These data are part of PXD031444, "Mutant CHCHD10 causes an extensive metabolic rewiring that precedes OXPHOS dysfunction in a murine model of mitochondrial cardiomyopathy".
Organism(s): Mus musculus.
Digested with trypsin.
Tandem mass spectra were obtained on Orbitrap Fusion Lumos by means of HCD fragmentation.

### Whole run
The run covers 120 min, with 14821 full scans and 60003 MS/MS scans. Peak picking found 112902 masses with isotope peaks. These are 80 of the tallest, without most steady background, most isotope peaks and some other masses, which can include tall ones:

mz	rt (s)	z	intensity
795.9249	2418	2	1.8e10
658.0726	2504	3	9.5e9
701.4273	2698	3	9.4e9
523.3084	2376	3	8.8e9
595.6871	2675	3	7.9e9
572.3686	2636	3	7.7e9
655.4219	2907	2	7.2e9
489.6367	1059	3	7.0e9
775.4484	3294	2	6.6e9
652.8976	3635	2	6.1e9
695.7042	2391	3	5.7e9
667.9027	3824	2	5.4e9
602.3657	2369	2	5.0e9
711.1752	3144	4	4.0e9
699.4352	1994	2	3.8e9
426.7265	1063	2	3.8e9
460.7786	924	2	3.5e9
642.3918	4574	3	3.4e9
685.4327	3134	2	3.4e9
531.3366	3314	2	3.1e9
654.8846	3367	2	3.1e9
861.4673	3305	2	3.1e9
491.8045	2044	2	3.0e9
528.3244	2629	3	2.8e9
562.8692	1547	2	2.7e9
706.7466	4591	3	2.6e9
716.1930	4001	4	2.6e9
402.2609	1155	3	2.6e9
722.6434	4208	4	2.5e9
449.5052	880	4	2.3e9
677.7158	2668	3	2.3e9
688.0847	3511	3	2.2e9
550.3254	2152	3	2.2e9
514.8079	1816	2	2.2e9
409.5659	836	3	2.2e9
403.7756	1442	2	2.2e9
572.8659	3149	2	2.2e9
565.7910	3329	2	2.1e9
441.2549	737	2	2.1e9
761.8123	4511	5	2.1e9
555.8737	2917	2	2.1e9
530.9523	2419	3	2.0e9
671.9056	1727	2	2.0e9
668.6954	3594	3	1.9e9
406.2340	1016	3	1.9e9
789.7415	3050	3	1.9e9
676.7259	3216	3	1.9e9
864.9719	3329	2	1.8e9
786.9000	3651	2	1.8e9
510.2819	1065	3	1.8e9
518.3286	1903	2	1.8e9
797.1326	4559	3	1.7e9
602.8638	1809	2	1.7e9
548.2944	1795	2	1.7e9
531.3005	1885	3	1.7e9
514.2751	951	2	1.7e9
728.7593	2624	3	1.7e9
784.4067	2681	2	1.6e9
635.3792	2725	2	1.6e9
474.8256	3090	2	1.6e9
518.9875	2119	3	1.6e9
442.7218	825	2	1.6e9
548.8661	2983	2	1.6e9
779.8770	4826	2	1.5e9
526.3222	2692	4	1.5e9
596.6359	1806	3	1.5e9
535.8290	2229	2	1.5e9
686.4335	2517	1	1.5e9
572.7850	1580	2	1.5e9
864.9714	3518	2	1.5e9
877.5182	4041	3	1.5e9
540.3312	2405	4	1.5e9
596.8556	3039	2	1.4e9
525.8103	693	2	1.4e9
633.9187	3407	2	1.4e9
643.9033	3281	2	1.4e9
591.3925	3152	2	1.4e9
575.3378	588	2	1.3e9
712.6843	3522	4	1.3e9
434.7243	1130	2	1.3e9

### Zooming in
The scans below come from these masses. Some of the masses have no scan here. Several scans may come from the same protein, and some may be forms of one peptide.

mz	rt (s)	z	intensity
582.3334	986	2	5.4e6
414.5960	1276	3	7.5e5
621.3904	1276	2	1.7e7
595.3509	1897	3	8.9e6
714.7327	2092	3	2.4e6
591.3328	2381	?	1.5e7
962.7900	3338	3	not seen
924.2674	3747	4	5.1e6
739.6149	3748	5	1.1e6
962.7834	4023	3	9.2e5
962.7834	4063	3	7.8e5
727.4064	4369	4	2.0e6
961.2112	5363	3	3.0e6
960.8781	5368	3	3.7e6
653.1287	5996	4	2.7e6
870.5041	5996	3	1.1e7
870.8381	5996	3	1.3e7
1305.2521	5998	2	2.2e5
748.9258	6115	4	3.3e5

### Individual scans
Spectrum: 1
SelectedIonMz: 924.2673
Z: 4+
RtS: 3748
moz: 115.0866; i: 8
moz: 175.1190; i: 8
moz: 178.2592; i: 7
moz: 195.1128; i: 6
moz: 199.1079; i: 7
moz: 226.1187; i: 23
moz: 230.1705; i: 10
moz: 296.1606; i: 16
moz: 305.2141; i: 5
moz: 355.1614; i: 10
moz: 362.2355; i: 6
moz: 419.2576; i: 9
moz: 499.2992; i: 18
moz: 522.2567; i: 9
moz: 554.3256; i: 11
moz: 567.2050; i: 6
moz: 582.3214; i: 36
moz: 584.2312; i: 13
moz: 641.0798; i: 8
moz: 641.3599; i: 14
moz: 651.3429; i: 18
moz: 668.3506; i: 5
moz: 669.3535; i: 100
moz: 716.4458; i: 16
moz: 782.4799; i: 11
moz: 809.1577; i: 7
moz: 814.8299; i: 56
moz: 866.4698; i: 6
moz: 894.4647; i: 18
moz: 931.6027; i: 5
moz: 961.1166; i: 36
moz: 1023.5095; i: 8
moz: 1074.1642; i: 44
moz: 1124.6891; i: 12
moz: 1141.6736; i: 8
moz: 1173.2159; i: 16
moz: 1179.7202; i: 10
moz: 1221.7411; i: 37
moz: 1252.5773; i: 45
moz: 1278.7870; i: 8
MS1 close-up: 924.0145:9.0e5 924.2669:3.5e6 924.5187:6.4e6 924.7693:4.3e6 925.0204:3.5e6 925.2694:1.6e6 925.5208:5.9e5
Peak identities: 175.1190 (y1), 195.1128 (PP internal), 199.1079 (PT internal), 226.1187 (PQ internal), 296.1606 (PPT internal), 305.2141 (cleaved tag), 355.1614 (PQE internal), 362.2355 (b1), 419.2576 (b2), 499.2992 (y4), 522.2567 (PPTPE internal), 554.3256 (a3), 582.3214 (b3), 584.2312 (PQEGGD internal), 641.0798 (y11^3), 641.3599 (a4), 651.3429 (b4-H2O), 669.3535 (b4), 716.4458 (y13^3), 782.4799 (y15^3), 814.8299 (y16^3), 866.4698 (a6), 894.4647 (b6), 931.6027 (y5), 961.1166 (y11^2), 1023.5095 (b7), 1074.1642 (y13^2), 1124.6891 (y14^2), 1173.2159 (y15^2), 1179.7202 (y7), 1221.7411 (y16^2), 1252.5773 (b10), 1278.7870 (y8)
Possible identities:
1) [+304.2071]-GGYSPQEGGDPPTPEPLK[+304.2071]VTFK[+304.2071]PQVR (0.99)
Source protein: Caveolae-associated protein 4 (Cavin4, A2AMM0)

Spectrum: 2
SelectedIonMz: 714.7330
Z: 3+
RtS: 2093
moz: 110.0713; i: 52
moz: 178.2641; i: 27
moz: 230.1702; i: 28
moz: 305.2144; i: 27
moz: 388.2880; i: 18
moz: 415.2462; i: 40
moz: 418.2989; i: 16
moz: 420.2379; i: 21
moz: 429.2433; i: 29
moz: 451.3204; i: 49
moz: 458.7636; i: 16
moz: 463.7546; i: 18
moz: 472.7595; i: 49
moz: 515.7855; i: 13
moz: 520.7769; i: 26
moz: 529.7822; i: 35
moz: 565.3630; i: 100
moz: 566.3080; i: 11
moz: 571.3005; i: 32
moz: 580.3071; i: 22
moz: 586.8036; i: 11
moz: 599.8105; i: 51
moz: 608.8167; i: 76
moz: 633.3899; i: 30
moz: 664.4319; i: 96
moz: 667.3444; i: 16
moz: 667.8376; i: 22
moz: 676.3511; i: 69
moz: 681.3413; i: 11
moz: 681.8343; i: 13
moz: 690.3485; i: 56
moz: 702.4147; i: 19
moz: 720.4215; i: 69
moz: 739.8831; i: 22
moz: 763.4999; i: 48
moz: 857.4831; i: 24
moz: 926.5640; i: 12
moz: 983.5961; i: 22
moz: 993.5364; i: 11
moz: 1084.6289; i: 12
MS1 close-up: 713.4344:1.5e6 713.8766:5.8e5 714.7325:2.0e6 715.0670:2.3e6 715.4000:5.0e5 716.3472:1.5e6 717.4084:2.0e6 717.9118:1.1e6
Peak identities: 110.0713 (imm(H)), 305.2144 (cleaved tag), 418.2989 (b1), 420.2379 (b5-H2O^2), 429.2433 (b5^2), 451.3204 (y1), 463.7546 (b6-H2O^2), 472.7595 (b6^2), 520.7769 (b7-H2O^2), 529.7822 (b7^2), 565.3630 (y2), 571.3005 (b8-H2O^2), 580.3071 (b8^2), 599.8105 (b9-H2O^2), 608.8167 (b9^2), 633.3899 (b3), 664.4319 (y3), 681.3413 (b10-H2O^2), 681.8343 (b10-NH3^2), 690.3485 (b10^2), 702.4147 (b4-H2O), 720.4215 (b4), 739.8831 (b11^2), 763.4999 (y4), 857.4831 (b5), 926.5640 (y5), 1084.6289 (y7)
Possible identities:
1) [+304.2071]-LSQSHSNTGYVVNK[+304.2071] (0.99)
Source protein: Caveolae-associated protein 4 (Cavin4, A2AMM0)

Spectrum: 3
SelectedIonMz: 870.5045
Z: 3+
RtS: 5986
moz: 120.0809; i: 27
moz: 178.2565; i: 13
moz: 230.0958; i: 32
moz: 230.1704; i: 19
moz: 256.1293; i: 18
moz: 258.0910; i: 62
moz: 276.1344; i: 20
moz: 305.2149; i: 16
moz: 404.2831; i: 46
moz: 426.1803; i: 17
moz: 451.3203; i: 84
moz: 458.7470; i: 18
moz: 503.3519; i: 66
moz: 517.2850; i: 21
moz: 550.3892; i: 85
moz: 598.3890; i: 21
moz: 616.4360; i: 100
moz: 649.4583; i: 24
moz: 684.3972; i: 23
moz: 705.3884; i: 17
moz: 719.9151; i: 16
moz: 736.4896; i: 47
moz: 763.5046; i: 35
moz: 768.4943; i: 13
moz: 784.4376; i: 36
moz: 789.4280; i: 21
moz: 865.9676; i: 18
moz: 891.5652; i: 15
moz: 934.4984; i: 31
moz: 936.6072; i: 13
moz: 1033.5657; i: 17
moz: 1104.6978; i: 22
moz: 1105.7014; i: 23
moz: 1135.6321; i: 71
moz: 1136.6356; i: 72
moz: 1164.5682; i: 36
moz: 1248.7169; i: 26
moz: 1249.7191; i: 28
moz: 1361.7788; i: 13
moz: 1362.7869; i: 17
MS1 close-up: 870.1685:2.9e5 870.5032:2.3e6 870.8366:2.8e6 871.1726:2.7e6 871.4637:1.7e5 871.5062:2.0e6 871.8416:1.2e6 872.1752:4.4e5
Peak identities: 120.0809 (imm(F)), 230.0958 (PC[+57.0215]-CO internal), 256.1293 (PAS internal), 258.0910 (PC[+57.0215] internal), 276.1344 (FQ internal), 305.2149 (cleaved tag), 404.2831 (b1), 426.1803 (PC[+57.0215]PA internal), 451.3203 (y1), 503.3519 (b2), 550.3892 (y2), 616.4360 (b3), 649.4583 (y3), 736.4896 (y4), 763.5046 (b4), 891.5652 (b5), 936.6072 (y6), 1104.6978 (y8), 1105.7014 (y8 13C), 1135.6321 (b7), 1136.6356 (b7 13C), 1248.7169 (b8), 1249.7191 (b8 13C), 1361.7788 (y10), 1362.7869 (y10 13C)
Possible identities:
1) [+304.2071]-VVIFQEDIPC[+57.0215]PASLSVVK[+304.2071] (0.99)
Source protein: Caveolae-associated protein 4 (Cavin4, A2AMM0)
Probable co-eluting peptide: [+304.2071]-WVDTQVVLAMPYDTPVPGYR, charge 3, m/z 871.13; its peaks: 705.3884 (b3), 789.4280 (y7), 934.4984 (b5), 1033.5657 (b6), 1164.5682 (y10)

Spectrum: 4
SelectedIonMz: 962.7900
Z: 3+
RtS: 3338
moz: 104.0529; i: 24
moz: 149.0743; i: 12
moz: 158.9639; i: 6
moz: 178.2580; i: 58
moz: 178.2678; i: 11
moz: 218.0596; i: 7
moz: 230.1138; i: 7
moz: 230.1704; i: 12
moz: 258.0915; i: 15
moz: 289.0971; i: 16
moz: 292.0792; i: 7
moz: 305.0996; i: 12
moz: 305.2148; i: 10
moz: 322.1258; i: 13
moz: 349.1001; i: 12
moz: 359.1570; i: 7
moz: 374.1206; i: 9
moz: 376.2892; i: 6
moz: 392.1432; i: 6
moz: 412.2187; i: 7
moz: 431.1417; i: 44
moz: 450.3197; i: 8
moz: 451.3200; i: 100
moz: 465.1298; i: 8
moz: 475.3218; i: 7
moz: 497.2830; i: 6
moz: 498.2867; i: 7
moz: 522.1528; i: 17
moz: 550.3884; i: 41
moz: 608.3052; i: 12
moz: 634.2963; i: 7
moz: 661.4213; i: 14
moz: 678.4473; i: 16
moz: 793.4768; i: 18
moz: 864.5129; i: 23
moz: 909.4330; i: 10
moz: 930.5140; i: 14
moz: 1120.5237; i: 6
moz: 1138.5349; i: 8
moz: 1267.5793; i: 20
Peak identities: 104.0529 (imm(M)), 218.0596 (C[+57.0215]G internal), 230.1138 (TQ internal), 289.0971 (C[+57.0215]GA internal), 292.0792 (MC[+57.0215] internal), 305.0996 (b2), 305.2148 (cleaved tag), 349.1001 (MC[+57.0215]G internal), 359.1570 (ETQ internal), 451.3200 (y1), 465.1298 (b3), 522.1528 (b4), 550.3884 (y2), 661.4213 (y3-NH3), 678.4473 (y3), 793.4768 (y4), 864.5129 (y5)
Possible identities:
1) [+42.0106]-MMC[+57.0215]GAPSATM[+15.9949]PATAETQEVADQVK[+304.2071] (0.90)
Source protein: Cystatin-B (Cstb, Q62426)

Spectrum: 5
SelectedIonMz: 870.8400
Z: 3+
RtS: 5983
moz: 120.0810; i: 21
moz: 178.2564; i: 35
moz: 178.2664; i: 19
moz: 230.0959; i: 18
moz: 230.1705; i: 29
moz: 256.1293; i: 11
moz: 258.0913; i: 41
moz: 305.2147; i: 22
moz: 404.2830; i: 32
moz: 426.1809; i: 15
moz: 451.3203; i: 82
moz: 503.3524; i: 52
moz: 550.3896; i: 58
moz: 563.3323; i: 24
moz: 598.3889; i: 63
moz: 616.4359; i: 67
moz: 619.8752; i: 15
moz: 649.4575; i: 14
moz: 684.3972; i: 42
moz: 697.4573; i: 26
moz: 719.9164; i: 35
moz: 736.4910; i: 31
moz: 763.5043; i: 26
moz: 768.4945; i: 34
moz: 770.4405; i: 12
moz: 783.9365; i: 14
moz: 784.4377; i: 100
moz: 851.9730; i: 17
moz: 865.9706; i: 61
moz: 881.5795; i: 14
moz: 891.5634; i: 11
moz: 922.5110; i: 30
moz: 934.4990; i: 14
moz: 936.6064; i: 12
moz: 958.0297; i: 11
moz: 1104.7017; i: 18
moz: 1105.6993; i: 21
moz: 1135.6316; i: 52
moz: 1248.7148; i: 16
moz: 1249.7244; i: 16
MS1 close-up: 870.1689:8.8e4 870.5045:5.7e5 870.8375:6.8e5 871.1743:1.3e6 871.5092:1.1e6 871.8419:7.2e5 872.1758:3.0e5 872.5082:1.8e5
Peak identities: 120.0810 (imm(F)), 256.1293 (PAS internal), 305.2147 (cleaved tag), 404.2830 (b1), 426.1809 (PC[+57.0215]PA internal), 451.3203 (y1), 503.3524 (b2), 550.3896 (y2), 616.4359 (b3), 649.4575 (y3), 736.4910 (y4), 763.5043 (b4), 891.5634 (b5), 936.6064 (y6), 1104.7017 (y8), 1105.6993 (y8 13C), 1135.6316 (b7), 1248.7148 (b8), 1249.7244 (b8 13C)
Possible identities:
1) [+304.2071]-VVIFQEDIPC[+57.0215]PASLSVVK[+304.2071] at M+1 (0.99)
Source protein: Caveolae-associated protein 4 (Cavin4, A2AMM0)

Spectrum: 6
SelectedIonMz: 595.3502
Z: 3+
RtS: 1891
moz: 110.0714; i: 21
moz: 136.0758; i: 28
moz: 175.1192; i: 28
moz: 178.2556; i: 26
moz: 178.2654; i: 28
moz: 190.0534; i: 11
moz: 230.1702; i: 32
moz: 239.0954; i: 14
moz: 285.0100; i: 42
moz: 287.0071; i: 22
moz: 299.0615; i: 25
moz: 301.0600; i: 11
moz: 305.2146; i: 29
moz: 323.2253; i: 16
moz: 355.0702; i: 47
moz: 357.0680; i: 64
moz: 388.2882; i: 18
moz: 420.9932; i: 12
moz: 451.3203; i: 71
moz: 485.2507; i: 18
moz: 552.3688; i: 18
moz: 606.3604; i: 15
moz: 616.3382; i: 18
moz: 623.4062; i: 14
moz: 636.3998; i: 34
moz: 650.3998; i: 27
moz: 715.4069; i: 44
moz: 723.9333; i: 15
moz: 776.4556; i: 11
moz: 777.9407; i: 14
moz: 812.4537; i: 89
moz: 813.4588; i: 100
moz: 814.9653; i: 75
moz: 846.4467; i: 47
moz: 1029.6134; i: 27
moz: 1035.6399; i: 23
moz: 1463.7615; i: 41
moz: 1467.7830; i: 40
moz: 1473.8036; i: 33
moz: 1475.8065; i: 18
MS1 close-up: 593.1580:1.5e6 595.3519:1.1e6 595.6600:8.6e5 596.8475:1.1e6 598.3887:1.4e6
Peak identities: 136.0758 (imm(Y)), 175.1192 (y1), 305.2146 (cleaved tag), 485.2507 (y3), 650.3998 (b6^2), 715.4069 (b7-NH3^2), 723.9333 (b7^2)
Possible identities:
1) K[+304.2071]K[+304.2071]AYAEFYR (0.40)
2) something unlisted (0.60)
Source protein: Cytochrome c oxidase subunit 6C (Cox6c, Q9CPQ1), if the peptide is right

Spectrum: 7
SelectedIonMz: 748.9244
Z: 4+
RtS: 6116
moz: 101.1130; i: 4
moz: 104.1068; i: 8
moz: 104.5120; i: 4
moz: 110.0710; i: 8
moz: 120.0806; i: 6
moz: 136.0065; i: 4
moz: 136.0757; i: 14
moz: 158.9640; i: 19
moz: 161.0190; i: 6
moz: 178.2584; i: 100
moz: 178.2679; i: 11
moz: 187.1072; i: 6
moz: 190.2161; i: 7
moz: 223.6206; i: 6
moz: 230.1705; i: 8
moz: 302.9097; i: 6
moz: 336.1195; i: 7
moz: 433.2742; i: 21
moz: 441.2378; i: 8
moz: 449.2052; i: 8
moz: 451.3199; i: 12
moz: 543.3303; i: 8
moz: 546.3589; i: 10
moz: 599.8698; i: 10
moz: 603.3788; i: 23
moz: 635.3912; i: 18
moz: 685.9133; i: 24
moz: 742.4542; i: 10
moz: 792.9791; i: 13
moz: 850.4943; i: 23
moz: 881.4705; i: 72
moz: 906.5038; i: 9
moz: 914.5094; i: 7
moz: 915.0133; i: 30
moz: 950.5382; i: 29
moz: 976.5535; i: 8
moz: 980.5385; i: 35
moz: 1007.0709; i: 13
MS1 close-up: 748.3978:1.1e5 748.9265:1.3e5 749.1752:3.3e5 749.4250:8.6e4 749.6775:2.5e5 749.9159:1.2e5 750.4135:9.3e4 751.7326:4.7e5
Peak identities: 110.0710 (imm(H)), 136.0757 (imm(Y)), 336.1195 (GYD internal), 433.2742 (b1), 449.2052 (IGYD internal), 451.3199 (y1), 543.3303 (y6^2), 546.3589 (b2), 599.8698 (y7^2), 603.3788 (b3), 635.3912 (y8^2), 685.9133 (y9^2), 742.4542 (y10^2), 792.9791 (y11^2), 850.4943 (y12^2), 881.4705 (b5), 906.5038 (y13-NH3^2), 915.0133 (y13^2), 950.5382 (y14^2), 980.5385 (b6), 1007.0709 (y15^2)
Possible identities:
1) [+304.2071]-QIGYDVLAEDTITALLHNNRK[+304.2071] (0.99)
Source protein: Inositol 1,4,5-trisphosphate-gated calcium channel ITPR1 (Itpr1, P11881)

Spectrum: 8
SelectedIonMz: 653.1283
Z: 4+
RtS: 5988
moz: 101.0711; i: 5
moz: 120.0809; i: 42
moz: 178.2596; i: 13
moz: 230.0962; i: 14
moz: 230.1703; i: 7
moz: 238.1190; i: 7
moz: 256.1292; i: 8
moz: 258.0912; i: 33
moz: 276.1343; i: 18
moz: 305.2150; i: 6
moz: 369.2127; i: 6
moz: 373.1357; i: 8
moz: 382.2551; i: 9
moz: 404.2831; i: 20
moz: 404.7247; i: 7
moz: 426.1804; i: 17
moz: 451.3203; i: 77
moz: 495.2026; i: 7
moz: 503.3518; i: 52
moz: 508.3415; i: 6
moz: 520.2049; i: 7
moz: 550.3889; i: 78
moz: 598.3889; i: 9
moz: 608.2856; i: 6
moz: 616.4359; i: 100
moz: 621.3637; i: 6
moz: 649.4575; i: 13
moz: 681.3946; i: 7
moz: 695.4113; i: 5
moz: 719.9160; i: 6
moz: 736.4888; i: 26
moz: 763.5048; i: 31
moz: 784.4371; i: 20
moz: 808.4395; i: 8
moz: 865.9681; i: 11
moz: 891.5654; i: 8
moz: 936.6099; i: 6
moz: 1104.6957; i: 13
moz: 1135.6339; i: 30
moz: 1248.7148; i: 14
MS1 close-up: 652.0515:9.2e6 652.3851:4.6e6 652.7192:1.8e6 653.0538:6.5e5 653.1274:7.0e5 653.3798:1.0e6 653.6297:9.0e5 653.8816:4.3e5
Same neutral mass as scan 3, at another charge and at about the same time. Shared peaks include scan 3's b7, b8, y1, y2, y3, y4, y6 and y8.
Peak identities: 101.0711 (imm(Q)), 120.0809 (imm(F)), 230.0962 (PC[+57.0215]-CO internal), 238.1190 (PAS-H2O internal), 256.1292 (PAS internal), 258.0912 (PC[+57.0215] internal), 276.1343 (FQ internal), 305.2150 (cleaved tag), 369.2127 (PASL internal), 373.1357 (QED internal), 404.2831 (b1), 426.1804 (PC[+57.0215]PA internal), 451.3203 (y1), 503.3518 (b2), 520.2049 (FQED internal), 550.3889 (y2), 616.4359 (b3), 649.4575 (y3), 681.3946 (y10^2), 736.4888 (y4), 763.5048 (b4), 891.5654 (b5), 936.6099 (y6), 1104.6957 (y8), 1135.6339 (b7), 1248.7148 (b8)
Possible identities:
1) [+304.2071]-VVIFQEDIPC[+57.0215]PASLSVVK[+304.2071] (0.99)
Source protein: Caveolae-associated protein 4 (Cavin4, A2AMM0)

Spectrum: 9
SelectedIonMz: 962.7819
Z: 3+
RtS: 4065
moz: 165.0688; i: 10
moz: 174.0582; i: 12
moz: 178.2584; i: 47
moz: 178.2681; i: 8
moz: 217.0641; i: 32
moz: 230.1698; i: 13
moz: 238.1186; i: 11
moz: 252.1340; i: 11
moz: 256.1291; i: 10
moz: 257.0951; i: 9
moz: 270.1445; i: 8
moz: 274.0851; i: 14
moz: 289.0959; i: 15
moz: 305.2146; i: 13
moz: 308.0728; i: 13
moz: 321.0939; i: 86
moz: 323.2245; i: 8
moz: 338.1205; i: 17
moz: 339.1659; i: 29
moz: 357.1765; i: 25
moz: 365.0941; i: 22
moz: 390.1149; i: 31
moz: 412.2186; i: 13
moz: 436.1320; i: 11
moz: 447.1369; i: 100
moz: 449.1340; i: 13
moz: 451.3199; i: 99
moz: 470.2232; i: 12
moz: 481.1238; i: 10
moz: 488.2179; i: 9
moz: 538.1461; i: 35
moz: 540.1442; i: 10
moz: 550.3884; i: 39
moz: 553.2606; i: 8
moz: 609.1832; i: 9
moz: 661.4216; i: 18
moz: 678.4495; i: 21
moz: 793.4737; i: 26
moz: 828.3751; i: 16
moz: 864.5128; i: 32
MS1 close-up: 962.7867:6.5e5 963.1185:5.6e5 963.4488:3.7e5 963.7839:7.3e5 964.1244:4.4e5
Same precursor as scan 4, but 12 min later. A modification may sit on another residue here, which would move the fragments between the two sites. Recurring here: that scan's y1, y2, y3, y4 and y5.
Peak identities: 174.0582 (b1), 238.1186 (APS-H2O internal), 252.1340 (PAT-H2O internal), 256.1291 (APS internal), 257.0951 (b2-CH4SO), 270.1445 (PAT internal), 289.0959 (C[+57.0215]GA internal), 305.2146 (cleaved tag), 308.0728 (M[+15.9949]C[+57.0215] internal), 321.0939 (b2), 339.1659 (QEV-H2O internal), 357.1765 (QEV internal), 365.0941 (M[+15.9949]C[+57.0215]G internal), 436.1320 (M[+15.9949]C[+57.0215]GA internal), 451.3199 (y1), 470.2232 (PATAE internal), 481.1238 (b3), 488.2179 (PSATM internal), 538.1461 (b4), 550.3884 (y2), 609.1832 (b5), 661.4216 (y3-NH3), 678.4495 (y3), 793.4737 (y4), 864.5128 (y5)
Possible identities:
1) [+42.0106]-MM[+15.9949]C[+57.0215]GAPSATMPATAETQEVADQVK[+304.2071] (0.75)
2) [+42.0106]-M[+15.9949]MC[+57.0215]GAPSATMPATAETQEVADQVK[+304.2071] (0.15)
The fragments leave the site open.
Source protein: Cystatin-B (Cstb, Q62426)

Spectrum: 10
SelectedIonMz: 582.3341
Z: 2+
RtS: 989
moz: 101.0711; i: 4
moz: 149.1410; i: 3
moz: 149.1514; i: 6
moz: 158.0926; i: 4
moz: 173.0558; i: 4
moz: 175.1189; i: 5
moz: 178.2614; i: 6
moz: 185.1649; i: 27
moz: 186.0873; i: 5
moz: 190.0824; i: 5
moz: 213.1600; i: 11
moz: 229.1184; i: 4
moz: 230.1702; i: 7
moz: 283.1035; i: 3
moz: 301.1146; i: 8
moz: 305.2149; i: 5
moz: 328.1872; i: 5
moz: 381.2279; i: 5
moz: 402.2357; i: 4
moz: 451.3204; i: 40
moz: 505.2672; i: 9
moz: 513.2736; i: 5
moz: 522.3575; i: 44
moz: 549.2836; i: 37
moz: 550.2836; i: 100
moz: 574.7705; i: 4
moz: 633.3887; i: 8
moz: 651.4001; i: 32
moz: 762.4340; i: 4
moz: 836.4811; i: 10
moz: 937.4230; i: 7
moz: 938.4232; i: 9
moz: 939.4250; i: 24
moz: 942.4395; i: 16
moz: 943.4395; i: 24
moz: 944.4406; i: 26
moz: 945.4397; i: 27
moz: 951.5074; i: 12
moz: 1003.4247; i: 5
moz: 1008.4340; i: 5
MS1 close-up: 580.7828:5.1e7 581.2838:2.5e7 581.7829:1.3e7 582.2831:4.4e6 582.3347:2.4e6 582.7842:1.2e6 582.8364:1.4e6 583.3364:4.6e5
Peak identities: 101.0711 (imm(Q)), 185.1649 (a2), 213.1600 (b2), 301.1146 (DGQ internal), 305.2149 (cleaved tag), 328.1872 (b3), 381.2279 (y4-H2O^2), 451.3204 (y1), 522.3575 (y2), 633.3887 (y3-H2O), 651.4001 (y3), 762.4340 (y4-NH3), 836.4811 (y5), 951.5074 (y6)
Possible identities:
1) VLDGQEAK[+304.2071] (0.99)
Source protein: Methylglutaconyl-CoA hydratase, mitochondrial (Auh, Q9JLZ3)

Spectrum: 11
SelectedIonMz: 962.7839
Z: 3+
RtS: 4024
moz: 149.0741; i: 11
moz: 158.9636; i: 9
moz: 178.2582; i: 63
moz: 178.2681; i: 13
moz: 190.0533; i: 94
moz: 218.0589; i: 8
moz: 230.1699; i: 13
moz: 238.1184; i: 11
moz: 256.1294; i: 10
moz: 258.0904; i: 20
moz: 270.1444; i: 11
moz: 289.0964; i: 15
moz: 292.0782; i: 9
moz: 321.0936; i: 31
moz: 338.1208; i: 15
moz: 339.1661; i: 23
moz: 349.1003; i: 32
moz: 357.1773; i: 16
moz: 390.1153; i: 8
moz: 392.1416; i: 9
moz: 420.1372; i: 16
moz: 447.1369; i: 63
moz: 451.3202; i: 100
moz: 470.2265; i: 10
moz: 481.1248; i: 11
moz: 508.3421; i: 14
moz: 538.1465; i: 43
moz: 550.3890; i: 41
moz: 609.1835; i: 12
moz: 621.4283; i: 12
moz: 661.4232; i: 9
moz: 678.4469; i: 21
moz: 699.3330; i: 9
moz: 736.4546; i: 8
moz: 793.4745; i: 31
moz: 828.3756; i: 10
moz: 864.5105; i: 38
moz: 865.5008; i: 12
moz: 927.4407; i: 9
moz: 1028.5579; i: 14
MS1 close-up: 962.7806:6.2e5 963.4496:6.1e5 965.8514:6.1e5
The same precursor as scan 4, but 11 min later. A modification may sit on another residue here, which would move the fragments between the two sites. The peaks in common include scan 4's y1, y2, y3, y4 and y5.
Peak identities: 190.0533 (b1), 218.0589 (C[+57.0215]G internal), 238.1184 (APS-H2O internal), 256.1294 (APS internal), 270.1444 (PAT internal), 289.0964 (C[+57.0215]GA internal), 292.0782 (MC[+57.0215] internal), 321.0936 (b2), 339.1661 (QEV-H2O internal), 349.1003 (MC[+57.0215]G internal), 357.1773 (QEV internal), 420.1372 (MC[+57.0215]GA internal), 451.3202 (y1), 470.2265 (PATAE internal), 481.1248 (b3), 538.1465 (b4), 550.3890 (y2), 609.1835 (b5), 661.4232 (y3-NH3), 678.4469 (y3), 793.4745 (y4), 864.5105 (y5)
Possible identities:
1) [+42.0106]-M[+15.9949]MC[+57.0215]GAPSATMPATAETQEVADQVK[+304.2071] (0.85)
2) [+42.0106]-MM[+15.9949]C[+57.0215]GAPSATMPATAETQEVADQVK[+304.2071] (0.05)
The fragments leave the site open.
Source protein: Cystatin-B (Cstb, Q62426)

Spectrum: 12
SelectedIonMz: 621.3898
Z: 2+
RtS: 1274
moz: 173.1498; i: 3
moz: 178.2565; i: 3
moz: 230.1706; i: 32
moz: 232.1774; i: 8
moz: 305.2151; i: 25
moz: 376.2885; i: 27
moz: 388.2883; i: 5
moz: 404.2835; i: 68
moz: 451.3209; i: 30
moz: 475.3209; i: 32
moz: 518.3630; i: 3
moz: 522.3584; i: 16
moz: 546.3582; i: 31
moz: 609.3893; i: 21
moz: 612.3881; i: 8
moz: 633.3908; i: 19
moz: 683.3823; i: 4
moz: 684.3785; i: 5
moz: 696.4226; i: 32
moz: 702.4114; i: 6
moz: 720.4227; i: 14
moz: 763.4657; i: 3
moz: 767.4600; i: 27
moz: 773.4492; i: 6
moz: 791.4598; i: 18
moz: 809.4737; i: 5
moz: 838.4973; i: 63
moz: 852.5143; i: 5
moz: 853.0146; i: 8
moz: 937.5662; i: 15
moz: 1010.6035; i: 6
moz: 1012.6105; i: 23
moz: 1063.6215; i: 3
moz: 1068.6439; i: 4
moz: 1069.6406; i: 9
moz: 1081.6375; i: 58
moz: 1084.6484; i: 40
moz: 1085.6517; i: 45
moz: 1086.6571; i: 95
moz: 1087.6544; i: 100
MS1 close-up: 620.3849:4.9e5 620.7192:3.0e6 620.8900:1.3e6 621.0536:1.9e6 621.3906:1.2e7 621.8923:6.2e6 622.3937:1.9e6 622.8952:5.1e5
Peak identities: 305.2151 (cleaved tag), 376.2885 (a1), 404.2835 (b1), 451.3209 (y1), 475.3209 (b2), 518.3630 (a3), 522.3584 (y2), 546.3582 (b3), 609.3893 (y3), 612.3881 (p-H2O^2), 633.3908 (b4), 696.4226 (y4), 702.4114 (b5-H2O), 720.4227 (b5), 763.4657 (a6), 767.4600 (y5), 773.4492 (b6-H2O), 791.4598 (b6), 838.4973 (y6)
Possible identities:
1) [+304.2071]-VAASSAK[+304.2071] (0.99)
Source protein: Methylglutaconyl-CoA hydratase, mitochondrial (Auh, Q9JLZ3)

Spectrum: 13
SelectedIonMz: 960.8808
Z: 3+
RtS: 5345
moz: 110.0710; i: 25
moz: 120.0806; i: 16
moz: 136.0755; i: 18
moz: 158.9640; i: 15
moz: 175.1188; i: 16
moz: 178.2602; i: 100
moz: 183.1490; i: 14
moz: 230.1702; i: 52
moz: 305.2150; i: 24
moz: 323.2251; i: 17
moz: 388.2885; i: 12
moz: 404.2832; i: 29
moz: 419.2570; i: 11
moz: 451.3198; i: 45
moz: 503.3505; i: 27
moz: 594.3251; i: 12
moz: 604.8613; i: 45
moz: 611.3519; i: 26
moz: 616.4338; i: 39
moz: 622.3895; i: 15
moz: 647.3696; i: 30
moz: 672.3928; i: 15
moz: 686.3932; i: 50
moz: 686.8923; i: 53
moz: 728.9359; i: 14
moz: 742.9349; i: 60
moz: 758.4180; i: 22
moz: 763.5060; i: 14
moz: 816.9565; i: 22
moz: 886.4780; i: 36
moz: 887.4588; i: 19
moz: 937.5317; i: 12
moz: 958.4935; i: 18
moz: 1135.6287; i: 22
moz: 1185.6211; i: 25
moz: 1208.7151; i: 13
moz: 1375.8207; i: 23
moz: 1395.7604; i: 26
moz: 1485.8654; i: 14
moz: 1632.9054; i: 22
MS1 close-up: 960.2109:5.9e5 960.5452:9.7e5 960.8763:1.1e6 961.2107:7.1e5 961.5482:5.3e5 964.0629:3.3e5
Against scan 3, this peptide measures about 271.13 Da heavier. The peaks in common include scan 3's b1, b2, b3, b4 and b7. Moved by the same mass: scan 3's y8 to 1375.8207 (y10 here), y10 to 1632.9054 (y12 here).
Peak identities: 120.0806 (imm(F)), 175.1188 (y1), 305.2150 (cleaved tag), 404.2832 (b1), 503.3505 (b2), 616.4338 (b3), 763.5060 (b4), 816.9565 (y12^2), 1135.6287 (b7), 1375.8207 (y10), 1632.9054 (y12)
Possible identities:
1) [+304.2071]-VVIFQEDIPC[+57.0215]PASLSVVK[+304.2071]DR (0.90)
Source protein: Caveolae-associated protein 4 (Cavin4, A2AMM0)

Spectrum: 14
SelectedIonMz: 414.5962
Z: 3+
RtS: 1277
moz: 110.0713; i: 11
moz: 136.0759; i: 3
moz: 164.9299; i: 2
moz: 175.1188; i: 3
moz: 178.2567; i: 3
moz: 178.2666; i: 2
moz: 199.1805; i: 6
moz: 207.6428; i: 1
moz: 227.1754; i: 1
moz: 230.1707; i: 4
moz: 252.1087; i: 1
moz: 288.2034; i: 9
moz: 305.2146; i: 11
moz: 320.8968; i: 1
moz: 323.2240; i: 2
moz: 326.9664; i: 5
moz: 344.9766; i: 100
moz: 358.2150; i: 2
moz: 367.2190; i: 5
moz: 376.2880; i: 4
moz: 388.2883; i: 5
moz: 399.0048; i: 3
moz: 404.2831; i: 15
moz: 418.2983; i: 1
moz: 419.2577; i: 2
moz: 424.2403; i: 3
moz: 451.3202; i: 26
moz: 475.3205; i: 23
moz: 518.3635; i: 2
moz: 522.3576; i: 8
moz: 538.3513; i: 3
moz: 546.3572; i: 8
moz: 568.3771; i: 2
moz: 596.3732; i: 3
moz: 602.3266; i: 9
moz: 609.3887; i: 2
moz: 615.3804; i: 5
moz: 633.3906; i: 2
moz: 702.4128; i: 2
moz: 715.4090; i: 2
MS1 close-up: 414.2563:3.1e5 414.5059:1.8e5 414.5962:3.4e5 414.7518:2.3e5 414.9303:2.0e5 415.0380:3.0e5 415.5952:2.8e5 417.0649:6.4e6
The same neutral mass as scan 12, in a different charge state and at about the same time. Recurring here: that scan's b1, b2, b3, b4, y1, y2 and y3.
Peak identities: 305.2146 (cleaved tag), 376.2880 (a1), 404.2831 (b1), 451.3202 (y1), 475.3205 (b2), 518.3635 (a3), 522.3576 (y2), 546.3572 (b3), 609.3887 (y3), 615.3804 (b4-H2O), 633.3906 (b4), 702.4128 (b5-H2O)
Possible identities:
1) [+304.2071]-VAASSAK[+304.2071] (0.99)
Source protein: Methylglutaconyl-CoA hydratase, mitochondrial (Auh, Q9JLZ3)

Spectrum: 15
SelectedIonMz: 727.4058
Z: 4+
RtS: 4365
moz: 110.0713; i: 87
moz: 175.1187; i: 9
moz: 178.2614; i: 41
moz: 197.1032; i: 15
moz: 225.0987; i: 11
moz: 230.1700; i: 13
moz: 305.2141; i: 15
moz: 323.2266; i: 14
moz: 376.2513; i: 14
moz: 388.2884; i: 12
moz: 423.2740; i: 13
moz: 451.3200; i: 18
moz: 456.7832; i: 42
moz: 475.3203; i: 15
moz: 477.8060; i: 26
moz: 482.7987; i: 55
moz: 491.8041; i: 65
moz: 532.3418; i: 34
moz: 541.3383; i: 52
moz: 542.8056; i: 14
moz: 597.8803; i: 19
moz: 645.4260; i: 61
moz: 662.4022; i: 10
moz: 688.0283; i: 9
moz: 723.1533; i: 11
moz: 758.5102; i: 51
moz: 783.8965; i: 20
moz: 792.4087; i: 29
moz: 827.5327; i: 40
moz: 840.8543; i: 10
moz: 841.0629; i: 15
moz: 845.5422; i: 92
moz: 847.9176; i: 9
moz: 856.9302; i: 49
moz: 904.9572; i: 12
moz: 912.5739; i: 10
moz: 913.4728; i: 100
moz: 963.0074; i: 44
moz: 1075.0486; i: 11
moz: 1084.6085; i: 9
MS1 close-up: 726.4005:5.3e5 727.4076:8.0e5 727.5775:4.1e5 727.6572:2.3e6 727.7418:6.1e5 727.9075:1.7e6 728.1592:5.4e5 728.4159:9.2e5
Peak identities: 110.0713 (imm(H)), 197.1032 (SH-CO internal), 225.0987 (SH internal), 305.2141 (cleaved tag), 376.2513 (b1), 451.3200 (y1), 456.7832 (y5^2), 475.3203 (b2), 482.7987 (b7-H2O^2), 491.8041 (b7^2), 532.3418 (b3), 541.3383 (b8^2), 542.8056 (y7^2), 597.8803 (b9^2), 645.4260 (b4), 662.4022 (b10^2), 688.0283 (y15^3), 723.1533 (p-NH3^4), 758.5102 (b5), 783.8965 (y11-NH3^2), 792.4087 (y11^2), 827.5327 (b6-H2O), 845.5422 (b6), 847.9176 (y12-H2O^2), 856.9302 (y12^2), 904.9572 (y13-NH3^2), 913.4728 (y13^2), 963.0074 (y14^2), 1075.0486 (y16^2), 1084.6085 (y7)
Possible identities:
1) [+304.2071]-AVGLISHVLEQNQEGDAAYRK[+304.2071] (0.99)
Source protein: Methylglutaconyl-CoA hydratase, mitochondrial (Auh, Q9JLZ3)

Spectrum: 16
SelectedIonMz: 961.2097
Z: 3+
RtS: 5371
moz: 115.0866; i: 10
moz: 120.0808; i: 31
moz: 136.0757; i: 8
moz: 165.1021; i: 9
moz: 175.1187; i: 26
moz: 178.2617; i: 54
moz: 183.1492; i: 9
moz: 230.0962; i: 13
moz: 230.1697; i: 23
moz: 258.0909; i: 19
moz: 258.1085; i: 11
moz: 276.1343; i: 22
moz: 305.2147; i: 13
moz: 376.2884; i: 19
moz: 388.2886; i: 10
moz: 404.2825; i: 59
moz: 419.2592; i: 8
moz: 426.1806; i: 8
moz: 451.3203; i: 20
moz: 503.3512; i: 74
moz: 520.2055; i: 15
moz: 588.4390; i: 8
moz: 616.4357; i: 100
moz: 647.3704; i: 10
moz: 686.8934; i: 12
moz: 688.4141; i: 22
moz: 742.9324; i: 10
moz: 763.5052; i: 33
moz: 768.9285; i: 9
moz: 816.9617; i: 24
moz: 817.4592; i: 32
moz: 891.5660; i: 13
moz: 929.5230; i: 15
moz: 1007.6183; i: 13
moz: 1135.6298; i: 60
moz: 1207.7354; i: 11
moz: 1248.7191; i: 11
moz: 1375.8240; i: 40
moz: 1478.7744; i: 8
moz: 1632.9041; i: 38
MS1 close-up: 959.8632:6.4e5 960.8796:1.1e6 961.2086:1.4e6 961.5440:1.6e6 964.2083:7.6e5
Peak identities: 120.0808 (imm(F)), 175.1187 (y1), 230.0962 (PC[+57.0215]-CO internal), 258.0909 (PC[+57.0215] internal), 258.1085 (QE internal), 276.1343 (FQ internal), 305.2147 (cleaved tag), 376.2884 (a1), 404.2825 (b1), 426.1806 (PC[+57.0215]PA internal), 503.3512 (b2), 520.2055 (FQED internal), 588.4390 (a3), 616.4357 (b3), 688.4141 (y10^2), 763.5052 (b4), 816.9617 (y12^2), 817.4592 (y12^2 13C), 891.5660 (b5), 1007.6183 (y6), 1135.6298 (b7), 1207.7354 (y8), 1248.7191 (b8), 1375.8240 (y10), 1632.9041 (y12)
Possible identities:
1) [+304.2071]-VVIFQEDIPC[+57.0215]PASLSVVK[+304.2071]DR at M+1 (0.99)
Source protein: Caveolae-associated protein 4 (Cavin4, A2AMM0)

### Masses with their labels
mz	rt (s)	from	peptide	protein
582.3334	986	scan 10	VLDGQEAK[+304.2071]	Auh
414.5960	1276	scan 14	[+304.2071]-VAASSAK[+304.2071]	Auh
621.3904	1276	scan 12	[+304.2071]-VAASSAK[+304.2071]	Auh
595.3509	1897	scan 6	K[+304.2071]K[+304.2071]AYAEFYR (only a guess)	Cox6c, if the peptide is right
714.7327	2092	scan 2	[+304.2071]-LSQSHSNTGYVVNK[+304.2071]	Cavin4
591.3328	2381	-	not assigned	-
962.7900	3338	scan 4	[+42.0106]-MMC[+57.0215]GAPSATM[+15.9949]PATAETQEVADQVK[+304.2071]	Cstb
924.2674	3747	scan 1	[+304.2071]-GGYSPQEGGDPPTPEPLK[+304.2071]VTFK[+304.2071]PQVR	Cavin4
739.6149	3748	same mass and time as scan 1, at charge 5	[+304.2071]-GGYSPQEGGDPPTPEPLK[+304.2071]VTFK[+304.2071]PQVR	Cavin4
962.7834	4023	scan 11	[+42.0106]-M[+15.9949]MC[+57.0215]GAPSATMPATAETQEVADQVK[+304.2071] (site uncertain)	Cstb
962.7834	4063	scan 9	[+42.0106]-MM[+15.9949]C[+57.0215]GAPSATMPATAETQEVADQVK[+304.2071] (site uncertain)	Cstb
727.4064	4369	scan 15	[+304.2071]-AVGLISHVLEQNQEGDAAYRK[+304.2071]	Auh
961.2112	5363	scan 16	[+304.2071]-VVIFQEDIPC[+57.0215]PASLSVVK[+304.2071]DR at M+1	Cavin4
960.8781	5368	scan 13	[+304.2071]-VVIFQEDIPC[+57.0215]PASLSVVK[+304.2071]DR	Cavin4
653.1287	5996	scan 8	[+304.2071]-VVIFQEDIPC[+57.0215]PASLSVVK[+304.2071]	Cavin4
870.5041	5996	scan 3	[+304.2071]-VVIFQEDIPC[+57.0215]PASLSVVK[+304.2071]	Cavin4
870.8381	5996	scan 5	[+304.2071]-VVIFQEDIPC[+57.0215]PASLSVVK[+304.2071] at M+1	Cavin4
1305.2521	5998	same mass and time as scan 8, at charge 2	[+304.2071]-VVIFQEDIPC[+57.0215]PASLSVVK[+304.2071]	Cavin4
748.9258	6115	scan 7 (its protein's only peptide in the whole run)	[+304.2071]-QIGYDVLAEDTITALLHNNRK[+304.2071]	Itpr1 (rests on one peptide)

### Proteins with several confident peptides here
- Scans 1, 2, 3, 5, 8, 13 and 16: 4 peptides of Caveolae-associated protein 4 (Cavin4, A2AMM0). These scans cover residues 75-88, 132-151 and 322-347 of its 362 residues.
- Scans 10, 12, 14 and 15: 3 peptides of Methylglutaconyl-CoA hydratase, mitochondrial (Auh, Q9JLZ3). These scans cover residues 173-179 and 217-245 of its 314 residues.